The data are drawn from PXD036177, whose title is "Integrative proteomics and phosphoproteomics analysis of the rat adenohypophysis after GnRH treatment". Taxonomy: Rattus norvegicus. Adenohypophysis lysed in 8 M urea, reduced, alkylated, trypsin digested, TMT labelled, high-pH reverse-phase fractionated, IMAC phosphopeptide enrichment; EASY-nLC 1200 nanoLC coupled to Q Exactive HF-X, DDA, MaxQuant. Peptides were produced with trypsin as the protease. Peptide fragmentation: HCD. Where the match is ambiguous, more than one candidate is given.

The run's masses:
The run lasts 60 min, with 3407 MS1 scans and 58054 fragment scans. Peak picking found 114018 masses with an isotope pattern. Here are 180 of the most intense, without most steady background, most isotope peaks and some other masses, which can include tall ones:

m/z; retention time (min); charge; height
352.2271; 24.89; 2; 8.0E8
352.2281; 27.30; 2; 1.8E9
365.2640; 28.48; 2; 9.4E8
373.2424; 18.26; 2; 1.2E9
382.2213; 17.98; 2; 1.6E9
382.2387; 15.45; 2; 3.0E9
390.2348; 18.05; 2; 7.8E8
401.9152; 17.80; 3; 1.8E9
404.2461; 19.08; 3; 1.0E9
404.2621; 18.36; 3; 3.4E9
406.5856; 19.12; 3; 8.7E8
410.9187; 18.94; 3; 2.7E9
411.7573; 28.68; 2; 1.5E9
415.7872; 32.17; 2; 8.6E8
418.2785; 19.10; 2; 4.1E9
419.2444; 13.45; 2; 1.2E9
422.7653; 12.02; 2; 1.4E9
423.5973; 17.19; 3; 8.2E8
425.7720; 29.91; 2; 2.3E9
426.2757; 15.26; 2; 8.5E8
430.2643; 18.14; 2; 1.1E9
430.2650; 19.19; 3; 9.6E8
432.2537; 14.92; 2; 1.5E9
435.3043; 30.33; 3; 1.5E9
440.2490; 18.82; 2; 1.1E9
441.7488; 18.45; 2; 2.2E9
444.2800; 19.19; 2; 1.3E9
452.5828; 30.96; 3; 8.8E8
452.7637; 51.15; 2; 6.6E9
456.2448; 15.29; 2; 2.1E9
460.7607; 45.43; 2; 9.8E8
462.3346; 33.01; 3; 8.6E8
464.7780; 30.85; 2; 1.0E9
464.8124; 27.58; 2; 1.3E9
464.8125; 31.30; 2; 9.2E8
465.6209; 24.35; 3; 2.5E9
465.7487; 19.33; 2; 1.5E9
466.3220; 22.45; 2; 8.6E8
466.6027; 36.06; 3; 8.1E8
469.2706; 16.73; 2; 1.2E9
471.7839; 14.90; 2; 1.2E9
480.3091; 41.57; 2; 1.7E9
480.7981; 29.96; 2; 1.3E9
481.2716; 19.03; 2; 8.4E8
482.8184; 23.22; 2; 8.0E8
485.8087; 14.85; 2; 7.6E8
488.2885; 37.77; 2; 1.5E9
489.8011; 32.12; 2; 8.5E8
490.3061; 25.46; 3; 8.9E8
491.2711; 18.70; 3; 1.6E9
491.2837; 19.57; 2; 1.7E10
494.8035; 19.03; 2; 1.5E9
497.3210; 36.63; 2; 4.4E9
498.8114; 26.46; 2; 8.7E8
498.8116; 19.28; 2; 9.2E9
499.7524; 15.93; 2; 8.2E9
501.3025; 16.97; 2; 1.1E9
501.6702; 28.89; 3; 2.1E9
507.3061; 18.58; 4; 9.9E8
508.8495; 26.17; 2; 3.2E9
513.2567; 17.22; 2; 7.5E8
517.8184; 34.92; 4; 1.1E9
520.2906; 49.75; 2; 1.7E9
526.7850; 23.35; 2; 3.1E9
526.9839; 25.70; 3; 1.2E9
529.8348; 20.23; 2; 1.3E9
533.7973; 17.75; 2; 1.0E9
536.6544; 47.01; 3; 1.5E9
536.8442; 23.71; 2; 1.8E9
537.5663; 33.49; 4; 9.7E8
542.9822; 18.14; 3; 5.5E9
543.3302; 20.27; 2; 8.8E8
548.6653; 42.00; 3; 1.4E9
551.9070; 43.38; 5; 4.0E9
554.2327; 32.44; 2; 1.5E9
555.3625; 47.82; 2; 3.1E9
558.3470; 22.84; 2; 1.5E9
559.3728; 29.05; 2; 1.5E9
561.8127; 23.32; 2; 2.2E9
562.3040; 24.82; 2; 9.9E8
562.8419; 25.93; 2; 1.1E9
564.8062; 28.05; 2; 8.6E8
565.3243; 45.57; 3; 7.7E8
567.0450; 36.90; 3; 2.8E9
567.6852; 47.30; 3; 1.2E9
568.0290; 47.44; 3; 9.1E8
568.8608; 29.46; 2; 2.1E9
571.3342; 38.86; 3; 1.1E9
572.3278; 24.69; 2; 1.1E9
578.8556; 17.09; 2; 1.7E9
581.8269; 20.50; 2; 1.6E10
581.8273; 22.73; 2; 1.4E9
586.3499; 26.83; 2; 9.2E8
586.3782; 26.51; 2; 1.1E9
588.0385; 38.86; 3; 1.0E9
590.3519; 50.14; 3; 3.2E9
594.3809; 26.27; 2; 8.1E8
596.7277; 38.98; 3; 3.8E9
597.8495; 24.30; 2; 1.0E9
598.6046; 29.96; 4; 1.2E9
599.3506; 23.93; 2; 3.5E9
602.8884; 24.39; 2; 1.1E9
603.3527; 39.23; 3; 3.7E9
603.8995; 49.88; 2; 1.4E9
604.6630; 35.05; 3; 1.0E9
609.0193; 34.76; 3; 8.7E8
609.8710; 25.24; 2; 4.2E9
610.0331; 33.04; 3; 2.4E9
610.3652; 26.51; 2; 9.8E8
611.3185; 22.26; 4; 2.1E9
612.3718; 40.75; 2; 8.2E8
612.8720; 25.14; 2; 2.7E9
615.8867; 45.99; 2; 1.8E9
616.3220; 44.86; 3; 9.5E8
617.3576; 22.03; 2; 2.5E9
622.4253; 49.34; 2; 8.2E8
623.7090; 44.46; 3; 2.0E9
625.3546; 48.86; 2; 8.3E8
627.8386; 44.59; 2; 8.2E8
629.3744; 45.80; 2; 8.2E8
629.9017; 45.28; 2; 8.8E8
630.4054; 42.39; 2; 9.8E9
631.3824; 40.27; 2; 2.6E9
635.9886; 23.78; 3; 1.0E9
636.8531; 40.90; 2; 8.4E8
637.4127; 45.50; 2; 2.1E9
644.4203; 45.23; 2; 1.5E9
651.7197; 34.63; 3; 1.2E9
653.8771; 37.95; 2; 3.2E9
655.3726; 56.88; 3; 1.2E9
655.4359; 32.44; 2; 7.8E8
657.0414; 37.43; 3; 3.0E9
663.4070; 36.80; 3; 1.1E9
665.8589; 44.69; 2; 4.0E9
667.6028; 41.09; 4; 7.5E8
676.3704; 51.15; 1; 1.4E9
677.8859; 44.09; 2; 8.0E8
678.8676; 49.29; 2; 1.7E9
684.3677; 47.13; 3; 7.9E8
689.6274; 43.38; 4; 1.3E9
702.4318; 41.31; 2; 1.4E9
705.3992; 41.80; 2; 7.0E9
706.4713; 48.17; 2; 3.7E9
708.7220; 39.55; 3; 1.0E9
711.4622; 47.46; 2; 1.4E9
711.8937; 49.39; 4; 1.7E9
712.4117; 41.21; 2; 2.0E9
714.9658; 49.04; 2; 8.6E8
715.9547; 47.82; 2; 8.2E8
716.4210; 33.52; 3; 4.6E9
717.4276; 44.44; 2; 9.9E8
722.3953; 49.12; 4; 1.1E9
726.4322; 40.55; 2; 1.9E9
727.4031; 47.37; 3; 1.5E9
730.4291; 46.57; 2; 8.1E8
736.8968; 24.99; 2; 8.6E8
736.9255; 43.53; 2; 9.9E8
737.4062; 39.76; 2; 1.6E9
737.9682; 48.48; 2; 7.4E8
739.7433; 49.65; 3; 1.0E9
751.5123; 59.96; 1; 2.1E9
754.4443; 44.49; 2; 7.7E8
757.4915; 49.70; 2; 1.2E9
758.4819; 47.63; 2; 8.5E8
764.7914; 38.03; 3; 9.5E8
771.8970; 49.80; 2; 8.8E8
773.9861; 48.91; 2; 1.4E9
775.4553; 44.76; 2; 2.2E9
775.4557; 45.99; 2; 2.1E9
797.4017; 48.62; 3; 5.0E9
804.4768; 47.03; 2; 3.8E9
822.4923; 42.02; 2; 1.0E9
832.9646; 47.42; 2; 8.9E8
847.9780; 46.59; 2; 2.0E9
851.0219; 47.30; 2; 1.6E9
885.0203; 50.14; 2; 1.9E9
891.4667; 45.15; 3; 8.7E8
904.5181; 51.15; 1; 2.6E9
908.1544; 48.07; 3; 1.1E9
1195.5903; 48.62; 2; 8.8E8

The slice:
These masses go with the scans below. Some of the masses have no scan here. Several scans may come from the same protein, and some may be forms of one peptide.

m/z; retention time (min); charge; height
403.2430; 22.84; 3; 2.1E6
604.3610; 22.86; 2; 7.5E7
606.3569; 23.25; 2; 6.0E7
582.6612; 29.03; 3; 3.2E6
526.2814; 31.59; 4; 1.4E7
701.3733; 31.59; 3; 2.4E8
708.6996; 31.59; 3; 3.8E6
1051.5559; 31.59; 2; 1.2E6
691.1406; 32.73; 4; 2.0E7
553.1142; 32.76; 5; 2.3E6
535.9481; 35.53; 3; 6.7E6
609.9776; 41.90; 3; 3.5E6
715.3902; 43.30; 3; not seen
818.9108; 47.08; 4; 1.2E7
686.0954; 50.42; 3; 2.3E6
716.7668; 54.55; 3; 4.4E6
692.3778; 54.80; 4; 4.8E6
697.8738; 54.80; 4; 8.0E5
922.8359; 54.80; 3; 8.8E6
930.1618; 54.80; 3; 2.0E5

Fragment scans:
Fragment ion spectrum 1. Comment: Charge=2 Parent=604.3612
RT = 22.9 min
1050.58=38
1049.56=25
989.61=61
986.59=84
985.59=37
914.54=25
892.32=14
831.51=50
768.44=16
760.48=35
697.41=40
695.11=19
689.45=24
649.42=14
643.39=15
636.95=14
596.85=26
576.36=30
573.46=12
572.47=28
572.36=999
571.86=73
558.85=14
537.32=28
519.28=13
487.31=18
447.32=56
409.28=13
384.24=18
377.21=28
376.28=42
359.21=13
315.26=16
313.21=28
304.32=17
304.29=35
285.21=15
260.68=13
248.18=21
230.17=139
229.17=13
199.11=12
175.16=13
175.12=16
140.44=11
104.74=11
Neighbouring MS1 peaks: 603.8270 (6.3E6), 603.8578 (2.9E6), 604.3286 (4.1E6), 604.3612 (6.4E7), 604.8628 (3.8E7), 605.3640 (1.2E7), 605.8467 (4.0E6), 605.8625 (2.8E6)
Fragment annotation: 230.17 intact tag, 376.28 y1+, 377.21 b1+, 384.24 b2-CH4SO+, 447.32 y2+, 519.28 b3+, 572.36 precursor-CH4SO++, 576.36 y3+, 689.45 y4+, 697.41 b5-CH4SO+, 760.48 y5+, 831.51 y6+
Shortlist:
  (+229.16)-M(+15.99)AALEAK(+229.16) - 0.90
Protein: Lupus La protein homolog (Ssb, P38656)

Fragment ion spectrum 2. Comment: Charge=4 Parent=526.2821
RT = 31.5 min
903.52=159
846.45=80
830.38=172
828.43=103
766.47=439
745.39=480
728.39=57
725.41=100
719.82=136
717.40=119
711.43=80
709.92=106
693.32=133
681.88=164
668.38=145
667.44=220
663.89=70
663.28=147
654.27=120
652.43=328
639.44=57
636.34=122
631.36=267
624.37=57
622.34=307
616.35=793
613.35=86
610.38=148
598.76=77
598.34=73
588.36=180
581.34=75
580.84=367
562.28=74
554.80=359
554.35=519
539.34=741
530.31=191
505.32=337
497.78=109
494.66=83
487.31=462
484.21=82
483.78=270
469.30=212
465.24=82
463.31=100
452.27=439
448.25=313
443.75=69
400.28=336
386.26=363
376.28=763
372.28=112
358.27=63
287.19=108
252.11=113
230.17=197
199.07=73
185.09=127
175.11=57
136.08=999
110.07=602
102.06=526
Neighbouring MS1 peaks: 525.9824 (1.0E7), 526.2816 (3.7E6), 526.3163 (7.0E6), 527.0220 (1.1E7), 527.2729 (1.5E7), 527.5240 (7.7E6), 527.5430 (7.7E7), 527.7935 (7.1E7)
Fragment annotation: 102.06 imm(E), 110.07 imm(H), 136.08 imm(Y), 230.17 intact tag, 358.27 y1-H2O+, 376.28 y1+, 448.25 b6++, 487.31 y2-H2O+, 497.78 b7++, 505.32 y2+, 554.35 b3-H2O+, 554.80 b9++, 636.34 b10++, 668.38 y3+
Shortlist:
  (+229.16)-TIQAHDVGGYYYEK(+229.16) - 0.99
Protein: Microtubule-associated protein 1B (Map1b, P15205)

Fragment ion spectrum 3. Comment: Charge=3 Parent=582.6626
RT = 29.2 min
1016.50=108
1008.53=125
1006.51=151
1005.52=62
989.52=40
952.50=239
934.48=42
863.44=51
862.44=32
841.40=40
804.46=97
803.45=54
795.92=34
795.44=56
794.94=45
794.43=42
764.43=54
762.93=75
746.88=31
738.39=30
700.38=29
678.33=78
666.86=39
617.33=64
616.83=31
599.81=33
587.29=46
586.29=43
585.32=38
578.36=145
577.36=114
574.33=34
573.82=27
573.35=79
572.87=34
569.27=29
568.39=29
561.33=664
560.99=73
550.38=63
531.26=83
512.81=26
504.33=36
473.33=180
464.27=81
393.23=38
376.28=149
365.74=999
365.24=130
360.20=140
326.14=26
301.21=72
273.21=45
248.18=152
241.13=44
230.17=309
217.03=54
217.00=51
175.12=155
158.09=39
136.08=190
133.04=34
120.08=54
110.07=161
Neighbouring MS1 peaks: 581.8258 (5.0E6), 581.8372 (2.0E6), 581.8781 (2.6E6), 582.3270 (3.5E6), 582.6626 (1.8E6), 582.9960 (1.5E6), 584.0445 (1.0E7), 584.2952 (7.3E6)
Fragment annotation: 136.08 imm(Y), 230.17 intact tag, 365.24 a1+, 365.74 y4++, 376.28 y1+, 393.23 b1+, 473.33 y2+, 561.33 precursor-CH4SO+++, 952.50 b6-CH4SO+, 1016.50 b6+
Shortlist:
  (+229.16)-YM(+15.99)YVVDTRPK(+229.16) - 0.90
Protein: Phosphatidylinositol-3,5-bisphosphate 3-phosphatase MTMR6 (Mtmr6, A0A0G2JXT6)
Likely also present: (+229.16)-AYIPEGQR/2 at m/z 581.83, with 175.12 y1+, 360.20 y3+, 464.27 b2+, 577.36 b3+, 586.29 y5+, 803.45 b5+

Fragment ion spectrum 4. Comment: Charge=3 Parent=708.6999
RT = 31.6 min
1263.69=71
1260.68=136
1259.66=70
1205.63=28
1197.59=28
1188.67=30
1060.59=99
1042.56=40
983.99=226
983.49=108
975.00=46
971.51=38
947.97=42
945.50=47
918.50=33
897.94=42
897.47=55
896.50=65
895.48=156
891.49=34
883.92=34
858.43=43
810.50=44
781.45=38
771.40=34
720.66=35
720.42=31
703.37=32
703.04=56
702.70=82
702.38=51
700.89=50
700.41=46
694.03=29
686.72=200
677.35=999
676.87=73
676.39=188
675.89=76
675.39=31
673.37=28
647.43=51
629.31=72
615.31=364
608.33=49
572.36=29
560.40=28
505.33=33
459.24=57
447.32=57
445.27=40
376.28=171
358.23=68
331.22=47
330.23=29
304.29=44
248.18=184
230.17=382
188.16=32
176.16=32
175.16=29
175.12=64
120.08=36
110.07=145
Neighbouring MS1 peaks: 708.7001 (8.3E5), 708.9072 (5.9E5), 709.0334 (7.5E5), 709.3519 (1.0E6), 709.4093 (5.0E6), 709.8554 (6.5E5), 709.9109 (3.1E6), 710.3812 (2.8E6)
Fragment annotation: no ion series assigned
Shortlist: unknown

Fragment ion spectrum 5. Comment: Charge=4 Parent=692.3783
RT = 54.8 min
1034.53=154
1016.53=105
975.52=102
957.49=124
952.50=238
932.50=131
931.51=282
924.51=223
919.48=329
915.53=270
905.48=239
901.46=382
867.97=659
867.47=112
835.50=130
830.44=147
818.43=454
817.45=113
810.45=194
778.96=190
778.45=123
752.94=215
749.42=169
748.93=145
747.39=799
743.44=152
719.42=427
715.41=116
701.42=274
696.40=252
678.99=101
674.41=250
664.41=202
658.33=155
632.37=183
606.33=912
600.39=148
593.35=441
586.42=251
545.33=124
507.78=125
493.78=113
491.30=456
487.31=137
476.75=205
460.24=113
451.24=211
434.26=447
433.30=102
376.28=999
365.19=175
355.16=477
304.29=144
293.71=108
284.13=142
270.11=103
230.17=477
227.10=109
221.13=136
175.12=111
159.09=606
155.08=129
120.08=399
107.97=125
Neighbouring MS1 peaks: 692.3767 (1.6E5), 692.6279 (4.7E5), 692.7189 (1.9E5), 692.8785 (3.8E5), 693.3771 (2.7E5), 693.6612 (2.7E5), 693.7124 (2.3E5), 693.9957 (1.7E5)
Fragment annotation: 120.08 imm(F), 159.09 imm(W), 230.17 intact tag, 376.28 y1+, 434.26 b2+, 487.31 K(+229.16)E internal, 491.30 y2+, 606.33 y3+, 632.37 b4+, 696.40 y7++, 719.42 y4+, 747.39 b5+, 752.94 y8++, 810.45 y9++, 818.43 b6+, 867.97 y10++, 901.46 b7-H2O+, 905.48 y5+, 919.48 b7+, 924.51 y11++, 931.51 b13++, 1016.53 y6-H2O+, 1034.53 y6+
Shortlist:
  (+229.16)-GFPTDATLDDIK(+229.16)EWLDDK(+229.16) - 0.99
Protein: Lupus La protein homolog (Ssb, P38656)

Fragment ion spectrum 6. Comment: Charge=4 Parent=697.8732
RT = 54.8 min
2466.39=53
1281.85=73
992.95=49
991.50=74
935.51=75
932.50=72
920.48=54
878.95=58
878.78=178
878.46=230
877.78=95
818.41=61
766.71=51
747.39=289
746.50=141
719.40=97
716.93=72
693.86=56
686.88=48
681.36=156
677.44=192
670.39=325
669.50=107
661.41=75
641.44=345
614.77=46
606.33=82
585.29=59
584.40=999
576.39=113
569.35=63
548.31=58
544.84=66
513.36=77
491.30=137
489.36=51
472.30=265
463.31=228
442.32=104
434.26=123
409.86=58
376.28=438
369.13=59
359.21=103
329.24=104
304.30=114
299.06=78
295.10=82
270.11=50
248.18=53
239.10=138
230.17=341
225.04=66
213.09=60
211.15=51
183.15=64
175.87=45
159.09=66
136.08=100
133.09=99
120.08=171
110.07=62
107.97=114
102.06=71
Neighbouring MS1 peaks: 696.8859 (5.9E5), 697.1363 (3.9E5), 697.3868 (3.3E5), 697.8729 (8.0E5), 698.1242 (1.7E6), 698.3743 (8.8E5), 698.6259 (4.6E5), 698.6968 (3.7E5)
Against scan 5, this peptide measures about 21.98 Da heavier. Shared peaks include that scan's b2+, b5+, b6+, y1+, y2+, y3+ and y4+. Moved by the same mass, divided by the ion's charge: scan 5's y10++ to 878.95, y11++ to 935.51.
Fragment annotation: 102.06 imm(E), 120.08 imm(F), 159.09 imm(W), 230.17 intact tag, 376.28 y1+, 434.26 b2+, 491.30 y2+, 606.33 y3+, 681.36 y13+++, 719.40 y4+, 747.39 b5+, 818.41 b6+, 878.95 y10++, 935.51 y11++
Shortlist:
  (+229.16)-GFPTDATLDDIK(+229.16)EWLDDK(+229.16) and a sodium ion in place of a proton (+21.982 Da), position not fixed by the fragments - 0.90
Protein: Lupus La protein homolog (Ssb, P38656)

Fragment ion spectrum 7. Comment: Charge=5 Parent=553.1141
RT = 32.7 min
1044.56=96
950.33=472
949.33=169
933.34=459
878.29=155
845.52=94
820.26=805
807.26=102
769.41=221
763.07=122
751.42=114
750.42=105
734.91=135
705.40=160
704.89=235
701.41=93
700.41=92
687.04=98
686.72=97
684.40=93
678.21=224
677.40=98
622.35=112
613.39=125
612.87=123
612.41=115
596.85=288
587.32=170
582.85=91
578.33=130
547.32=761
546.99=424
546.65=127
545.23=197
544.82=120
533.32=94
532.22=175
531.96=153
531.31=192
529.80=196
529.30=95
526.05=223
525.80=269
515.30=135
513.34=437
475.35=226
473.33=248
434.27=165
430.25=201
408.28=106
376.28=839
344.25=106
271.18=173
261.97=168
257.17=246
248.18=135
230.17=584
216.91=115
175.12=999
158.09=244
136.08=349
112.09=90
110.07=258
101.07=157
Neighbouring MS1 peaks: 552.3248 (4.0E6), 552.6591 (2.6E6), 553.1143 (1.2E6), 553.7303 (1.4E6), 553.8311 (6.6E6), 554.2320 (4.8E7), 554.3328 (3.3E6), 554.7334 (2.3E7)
Fragment annotation: 112.09 imm(R-NH3), 136.08 imm(Y), 230.17 intact tag, 376.28 y1+, 434.27 b6++, 475.35 y2+, 547.32 b8++, 596.85 b9++, 612.87 y6++, 677.40 y7++, 686.72 b14+++, 704.89 b11++, 734.91 y8++, 763.07 b16+++, 769.41 b12++, 1044.56 y14-NH3++
Shortlist:
  (+229.16)-SPSRPLPEVTDEYK(+229.16)NDVK(+229.16) - 0.99
Protein: Lupus La protein homolog (Ssb, P38656)

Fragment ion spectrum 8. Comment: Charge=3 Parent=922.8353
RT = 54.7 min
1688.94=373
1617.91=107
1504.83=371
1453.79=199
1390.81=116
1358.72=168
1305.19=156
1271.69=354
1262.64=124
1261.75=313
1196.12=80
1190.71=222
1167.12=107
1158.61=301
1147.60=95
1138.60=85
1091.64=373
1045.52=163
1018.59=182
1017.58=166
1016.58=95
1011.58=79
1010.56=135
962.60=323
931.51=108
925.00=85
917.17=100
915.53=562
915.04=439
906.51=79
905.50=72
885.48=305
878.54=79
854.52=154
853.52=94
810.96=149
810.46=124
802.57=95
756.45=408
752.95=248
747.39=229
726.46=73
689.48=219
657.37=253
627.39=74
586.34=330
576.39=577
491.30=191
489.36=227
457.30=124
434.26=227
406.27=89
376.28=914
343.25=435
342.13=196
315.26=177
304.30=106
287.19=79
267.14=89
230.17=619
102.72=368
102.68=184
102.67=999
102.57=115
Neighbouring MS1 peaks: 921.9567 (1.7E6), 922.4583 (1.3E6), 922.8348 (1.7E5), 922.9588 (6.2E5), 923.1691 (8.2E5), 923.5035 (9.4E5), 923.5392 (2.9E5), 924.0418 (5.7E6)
Same neutral mass as scan 5, at another charge and at about the same time. The peaks in common include scan 5's b2+, b5+, b13++, y1+, y2+, y5+, y8++ and y9++.
Fragment annotation: 230.17 intact tag, 287.19 b1+, 376.28 y1+, 406.27 a2+, 434.26 b2+, 491.30 y2+, 747.39 b5+, 752.95 y8++, 810.46 y9++, 810.96 y9++ isotope, 905.50 y5+, 917.17 precursor-NH3+++, 931.51 b13++, 1010.56 y13++, 1138.60 b16++, 1147.60 b9+, 1158.61 y16-NH3++, 1167.12 y16++, 1196.12 b17++, 1262.64 b10+
Shortlist:
  (+229.16)-GFPTDATLDDIK(+229.16)EWLDDK(+229.16) - 0.90
Protein: Lupus La protein homolog (Ssb, P38656)

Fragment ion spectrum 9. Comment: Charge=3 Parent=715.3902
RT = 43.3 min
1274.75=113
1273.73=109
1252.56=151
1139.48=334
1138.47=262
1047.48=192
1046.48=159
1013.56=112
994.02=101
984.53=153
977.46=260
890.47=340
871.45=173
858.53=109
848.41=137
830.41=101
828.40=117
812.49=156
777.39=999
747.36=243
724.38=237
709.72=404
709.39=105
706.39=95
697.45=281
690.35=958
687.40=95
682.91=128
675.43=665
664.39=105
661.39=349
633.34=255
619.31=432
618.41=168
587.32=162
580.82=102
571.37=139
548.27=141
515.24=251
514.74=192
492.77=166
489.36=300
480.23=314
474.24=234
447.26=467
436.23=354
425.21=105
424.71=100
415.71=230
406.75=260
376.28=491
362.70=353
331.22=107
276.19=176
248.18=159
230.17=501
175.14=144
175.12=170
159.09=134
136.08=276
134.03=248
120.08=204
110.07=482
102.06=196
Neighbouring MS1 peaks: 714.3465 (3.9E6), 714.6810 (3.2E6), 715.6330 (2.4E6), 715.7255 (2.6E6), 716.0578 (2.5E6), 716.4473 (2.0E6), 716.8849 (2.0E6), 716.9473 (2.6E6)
Fragment annotation: 102.06 imm(E), 110.07 imm(H), 120.08 imm(F), 230.17 intact tag, 331.22 a1+, 362.70 b4++, 376.28 y1+, 406.75 y5++, 436.23 b5++, 474.24 b2+, 489.36 y2+, 492.77 b6++, 580.82 y8++, 587.32 b3+, 618.41 y3+, 675.43 y4+, 709.39 precursor-H2O+++, 709.72 precursor-NH3+++, 724.38 b4+, 812.49 y5+, 828.40 b12++, 871.45 b5+, 984.53 b6+, 1013.56 y7+
Shortlist:
  (+229.16)-EDLHFLFSNHGEIK(+229.16) - 0.99
Protein: a variant or close relative of Lupus La protein homolog (Ssb, P38656)

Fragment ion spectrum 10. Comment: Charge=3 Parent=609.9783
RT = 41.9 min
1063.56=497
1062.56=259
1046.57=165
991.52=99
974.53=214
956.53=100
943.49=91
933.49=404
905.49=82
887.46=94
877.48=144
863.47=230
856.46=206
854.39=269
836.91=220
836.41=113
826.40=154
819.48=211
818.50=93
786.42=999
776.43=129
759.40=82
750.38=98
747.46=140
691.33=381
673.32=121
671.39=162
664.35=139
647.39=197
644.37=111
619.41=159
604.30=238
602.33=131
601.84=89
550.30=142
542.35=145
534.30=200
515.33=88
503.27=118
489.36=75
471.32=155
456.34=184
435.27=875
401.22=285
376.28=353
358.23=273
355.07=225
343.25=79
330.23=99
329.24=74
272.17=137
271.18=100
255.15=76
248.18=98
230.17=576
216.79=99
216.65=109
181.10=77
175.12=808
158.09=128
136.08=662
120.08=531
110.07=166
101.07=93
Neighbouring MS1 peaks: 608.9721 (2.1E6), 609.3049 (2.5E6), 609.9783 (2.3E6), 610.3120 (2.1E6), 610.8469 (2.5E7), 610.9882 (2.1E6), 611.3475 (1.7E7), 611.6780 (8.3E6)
Fragment annotation: 136.08 imm(Y), 158.09 y1-NH3+, 175.12 y1+, 230.17 intact tag, 255.15 y2-NH3+, 272.17 y2+, 329.24 b1+, 534.30 y4+, 604.30 b3+, 647.39 y5+, 673.32 b4-H2O+, 691.33 b4+, 759.40 y6-NH3+, 776.43 y6+, 826.40 a5+, 854.39 b5+, 877.48 y7+, 956.53 y8-H2O+, 974.53 y8+
Shortlist:
  (+229.16)-VC(+57.02)DSYPTELYVPR - 0.99
Protein: a variant or close relative of Phosphatidylinositol-3,5-bisphosphate 3-phosphatase MTMR6 (Mtmr6, A0A0G2JXT6)

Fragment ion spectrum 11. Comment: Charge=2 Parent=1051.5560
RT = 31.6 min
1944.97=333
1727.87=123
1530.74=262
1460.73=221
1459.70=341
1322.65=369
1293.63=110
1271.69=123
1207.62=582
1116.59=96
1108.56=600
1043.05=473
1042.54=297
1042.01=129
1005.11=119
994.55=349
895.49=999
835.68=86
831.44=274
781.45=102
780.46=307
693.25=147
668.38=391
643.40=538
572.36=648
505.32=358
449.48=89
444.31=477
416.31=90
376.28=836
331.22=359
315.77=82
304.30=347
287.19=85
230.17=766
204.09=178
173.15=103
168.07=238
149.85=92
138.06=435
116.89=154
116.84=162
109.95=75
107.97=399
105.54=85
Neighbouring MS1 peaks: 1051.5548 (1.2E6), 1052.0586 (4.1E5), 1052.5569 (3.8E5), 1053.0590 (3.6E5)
The same neutral mass as scan 2, in a different charge state and at about the same time. Shared peaks include that scan's y1+, y2+ and y3+.
Fragment annotation: 230.17 intact tag, 331.22 b1+, 376.28 y1+, 416.31 a2+, 444.31 b2+, 505.32 y2+, 572.36 b3+, 643.40 b4+, 668.38 y3+, 780.46 b5+, 831.44 y4+, 895.49 b6+, 994.55 b7+, 1042.54 precursor-H2O++, 1043.05 precursor-NH3++, 1108.56 y7+, 1207.62 y8+, 1322.65 y9+, 1459.70 y10+, 1530.74 y11+
Shortlist:
  (+229.16)-TIQAHDVGGYYYEK(+229.16) - 0.99
Protein: Microtubule-associated protein 1B (Map1b, P15205)

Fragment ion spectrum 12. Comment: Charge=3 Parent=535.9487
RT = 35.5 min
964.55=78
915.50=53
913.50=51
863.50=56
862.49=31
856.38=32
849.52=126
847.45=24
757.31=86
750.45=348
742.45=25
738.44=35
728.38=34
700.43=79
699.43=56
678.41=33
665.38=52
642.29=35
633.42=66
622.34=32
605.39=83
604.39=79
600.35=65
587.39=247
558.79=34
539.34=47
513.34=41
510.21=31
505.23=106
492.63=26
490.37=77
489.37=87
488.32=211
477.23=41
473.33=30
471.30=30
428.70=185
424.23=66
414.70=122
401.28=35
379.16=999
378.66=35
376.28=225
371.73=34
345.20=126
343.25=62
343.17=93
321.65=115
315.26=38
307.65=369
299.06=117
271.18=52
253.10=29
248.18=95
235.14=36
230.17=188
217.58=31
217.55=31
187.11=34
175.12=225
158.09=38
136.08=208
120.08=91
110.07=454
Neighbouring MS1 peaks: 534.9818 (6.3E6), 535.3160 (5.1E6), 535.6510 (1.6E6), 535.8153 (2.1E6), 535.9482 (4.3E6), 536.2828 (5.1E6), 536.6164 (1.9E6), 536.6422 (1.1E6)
Fragment annotation: 110.07 imm(H), 136.08 imm(Y), 158.09 y1-NH3+, 175.12 y1+, 187.11 VS internal, 230.17 intact tag, 253.10 HD internal, 271.18 y2-NH3+, 321.65 b3++, 345.20 b1+, 379.16 b4++, 401.28 y3+, 428.70 b5++, 477.23 a2+, 488.32 y4+, 505.23 b2+, 587.39 y5+, 642.29 b3+, 750.45 y6+, 757.31 b4+, 849.52 y7+, 856.38 b5+, 964.55 y8+
Shortlist:
  (+229.16)-DC(+57.02)HDVYVSLIR - 0.99
Protein: a variant or close relative of Phosphatidylinositol-3,5-bisphosphate 3-phosphatase MTMR6 (Mtmr6, A0A0G2JXT6)

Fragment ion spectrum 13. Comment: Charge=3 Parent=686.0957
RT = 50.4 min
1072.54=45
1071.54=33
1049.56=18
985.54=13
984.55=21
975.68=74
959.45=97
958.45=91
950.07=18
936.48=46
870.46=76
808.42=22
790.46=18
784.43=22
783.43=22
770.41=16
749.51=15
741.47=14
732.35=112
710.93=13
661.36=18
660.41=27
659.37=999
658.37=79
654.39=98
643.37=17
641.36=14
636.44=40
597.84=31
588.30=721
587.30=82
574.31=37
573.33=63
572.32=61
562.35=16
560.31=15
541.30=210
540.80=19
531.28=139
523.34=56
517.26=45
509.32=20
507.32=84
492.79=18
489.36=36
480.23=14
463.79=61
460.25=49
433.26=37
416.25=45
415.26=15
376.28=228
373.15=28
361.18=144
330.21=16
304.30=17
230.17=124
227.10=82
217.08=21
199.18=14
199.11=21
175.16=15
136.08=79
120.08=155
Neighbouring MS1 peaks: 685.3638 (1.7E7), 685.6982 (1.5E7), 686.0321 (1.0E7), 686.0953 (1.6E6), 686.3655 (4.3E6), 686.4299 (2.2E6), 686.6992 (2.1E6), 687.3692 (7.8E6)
Fragment annotation: 120.08 imm(F), 136.08 imm(Y), 230.17 intact tag, 376.28 y1+, 433.26 b3++, 523.34 y2+, 541.30 b5++, 597.84 b6++, 654.39 b7++, 710.93 b8++, 749.51 y4+, 975.68 y6+
Shortlist:
  (+229.16)-YK(+229.16)DTN(+0.98)LLILFK(+229.16) - 0.98
Protein: Lupus La protein homolog (Ssb, P38656)

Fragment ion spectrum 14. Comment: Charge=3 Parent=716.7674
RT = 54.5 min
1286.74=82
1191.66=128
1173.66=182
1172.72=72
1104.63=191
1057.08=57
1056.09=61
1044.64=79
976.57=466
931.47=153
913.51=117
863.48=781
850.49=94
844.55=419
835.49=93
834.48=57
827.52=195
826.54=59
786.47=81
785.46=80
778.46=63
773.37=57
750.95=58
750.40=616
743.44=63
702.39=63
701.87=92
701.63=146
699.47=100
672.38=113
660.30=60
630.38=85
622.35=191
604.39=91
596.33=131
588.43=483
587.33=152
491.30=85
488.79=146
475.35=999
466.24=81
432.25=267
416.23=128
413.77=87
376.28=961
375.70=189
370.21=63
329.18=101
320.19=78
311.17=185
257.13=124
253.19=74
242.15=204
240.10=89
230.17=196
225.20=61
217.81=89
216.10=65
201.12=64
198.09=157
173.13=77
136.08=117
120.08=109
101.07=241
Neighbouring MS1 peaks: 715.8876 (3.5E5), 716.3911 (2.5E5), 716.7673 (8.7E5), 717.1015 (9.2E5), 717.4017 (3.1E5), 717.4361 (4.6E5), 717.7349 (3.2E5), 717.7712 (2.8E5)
Fragment annotation: 101.07 imm(Q), 136.08 imm(Y), 173.13 SI-CO internal, 198.09 QS-H2O internal, 201.12 SI internal, 216.10 QS internal, 230.17 intact tag, 242.15 QI internal, 257.13 QQ internal, 311.17 IQS-H2O internal, 329.18 IQS internal, 370.21 QQI internal, 376.28 y1+, 475.35 y2+, 588.43 y3+, 622.35 b3+, 750.40 b4+, 827.52 y5-NH3+, 835.49 a5+, 844.55 y5+, 863.48 b5+, 976.57 b6+, 1104.63 b7+, 1172.72 y8+, 1173.66 b8-H2O+, 1191.66 b8+, 1286.74 b9-H2O+
Shortlist:
  (+229.16)-YTQQIIQSIQQLVK(+229.16) - 0.99
Protein: Polyribonucleotide nucleotidyltransferase 1, mitochondrial (Pnpt1, G3V6G7)

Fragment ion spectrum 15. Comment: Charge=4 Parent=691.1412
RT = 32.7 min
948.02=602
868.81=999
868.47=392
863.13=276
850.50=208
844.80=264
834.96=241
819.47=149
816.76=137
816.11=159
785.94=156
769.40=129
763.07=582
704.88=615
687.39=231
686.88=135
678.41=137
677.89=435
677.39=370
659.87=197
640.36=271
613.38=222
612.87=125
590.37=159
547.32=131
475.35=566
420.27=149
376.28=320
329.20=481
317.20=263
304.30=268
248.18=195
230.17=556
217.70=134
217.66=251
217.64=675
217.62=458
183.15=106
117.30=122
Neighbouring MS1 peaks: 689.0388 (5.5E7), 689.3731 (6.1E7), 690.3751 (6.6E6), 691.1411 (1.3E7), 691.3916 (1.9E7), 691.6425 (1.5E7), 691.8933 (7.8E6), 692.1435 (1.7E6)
Same neutral mass as scan 7, at another charge and at about the same time. The peaks in common include that scan's b8++, b11++, b12++, b16+++, y1+, y2+, y6++ and y7++.
Fragment annotation: 230.17 intact tag, 317.20 b1+, 329.20 b4++, 376.28 y1+, 475.35 y2+, 547.32 b8++, 590.37 y3+, 612.87 y6++, 640.36 b4-NH3+, 677.39 y7++, 677.89 y7++ isotope, 686.88 precursor-NH3++++, 687.39 y4-NH3+, 704.88 b11++, 763.07 b16+++, 769.40 b12++, 834.96 y10++, 850.50 b6-NH3+, 948.02 y12++
Shortlist:
  (+229.16)-SPSRPLPEVTDEYK(+229.16)NDVK(+229.16) - 0.99
Protein: Lupus La protein homolog (Ssb, P38656)

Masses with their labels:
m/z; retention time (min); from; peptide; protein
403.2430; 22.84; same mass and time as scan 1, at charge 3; (+229.16)-M(+15.99)AALEAK(+229.16); Ssb
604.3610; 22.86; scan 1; (+229.16)-M(+15.99)AALEAK(+229.16); Ssb
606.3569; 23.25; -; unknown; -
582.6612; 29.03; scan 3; (+229.16)-YM(+15.99)YVVDTRPK(+229.16); Mtmr6
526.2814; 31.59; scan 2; (+229.16)-TIQAHDVGGYYYEK(+229.16); Map1b
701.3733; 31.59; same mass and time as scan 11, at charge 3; (+229.16)-TIQAHDVGGYYYEK(+229.16); Map1b
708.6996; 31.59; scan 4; unknown; -
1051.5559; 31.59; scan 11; (+229.16)-TIQAHDVGGYYYEK(+229.16); Map1b
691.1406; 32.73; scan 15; (+229.16)-SPSRPLPEVTDEYK(+229.16)NDVK(+229.16); Ssb
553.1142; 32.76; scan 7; (+229.16)-SPSRPLPEVTDEYK(+229.16)NDVK(+229.16); Ssb
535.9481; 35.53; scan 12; (+229.16)-DC(+57.02)HDVYVSLIR; a variant or close relative of Mtmr6
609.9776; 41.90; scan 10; (+229.16)-VC(+57.02)DSYPTELYVPR; a variant or close relative of Mtmr6
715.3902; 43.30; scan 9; (+229.16)-EDLHFLFSNHGEIK(+229.16); a variant or close relative of Ssb
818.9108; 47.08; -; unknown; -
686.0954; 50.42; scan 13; (+229.16)-YK(+229.16)DTN(+0.98)LLILFK(+229.16); Ssb
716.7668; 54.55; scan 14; (+229.16)-YTQQIIQSIQQLVK(+229.16); Pnpt1
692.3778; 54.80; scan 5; (+229.16)-GFPTDATLDDIK(+229.16)EWLDDK(+229.16); Ssb
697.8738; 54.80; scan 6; (+229.16)-GFPTDATLDDIK(+229.16)EWLDDK(+229.16) + a sodium ion in place of a proton (+21.982 Da) (site open); Ssb
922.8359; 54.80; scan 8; (+229.16)-GFPTDATLDDIK(+229.16)EWLDDK(+229.16); Ssb
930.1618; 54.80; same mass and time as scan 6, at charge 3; (+229.16)-GFPTDATLDDIK(+229.16)EWLDDK(+229.16), carrying a sodium ion in place of a proton (+21.982 Da) at an undetermined site; Ssb

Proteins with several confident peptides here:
- Scans 1, 5, 6, 7, 8, 9, 13 and 15: 5 peptides of Lupus La protein homolog (Ssb, P38656) or of its close relatives.
- Scans 3, 10 and 12: 3 peptides of Phosphatidylinositol-3,5-bisphosphate 3-phosphatase MTMR6 (Mtmr6, A0A0G2JXT6) or of its close relatives.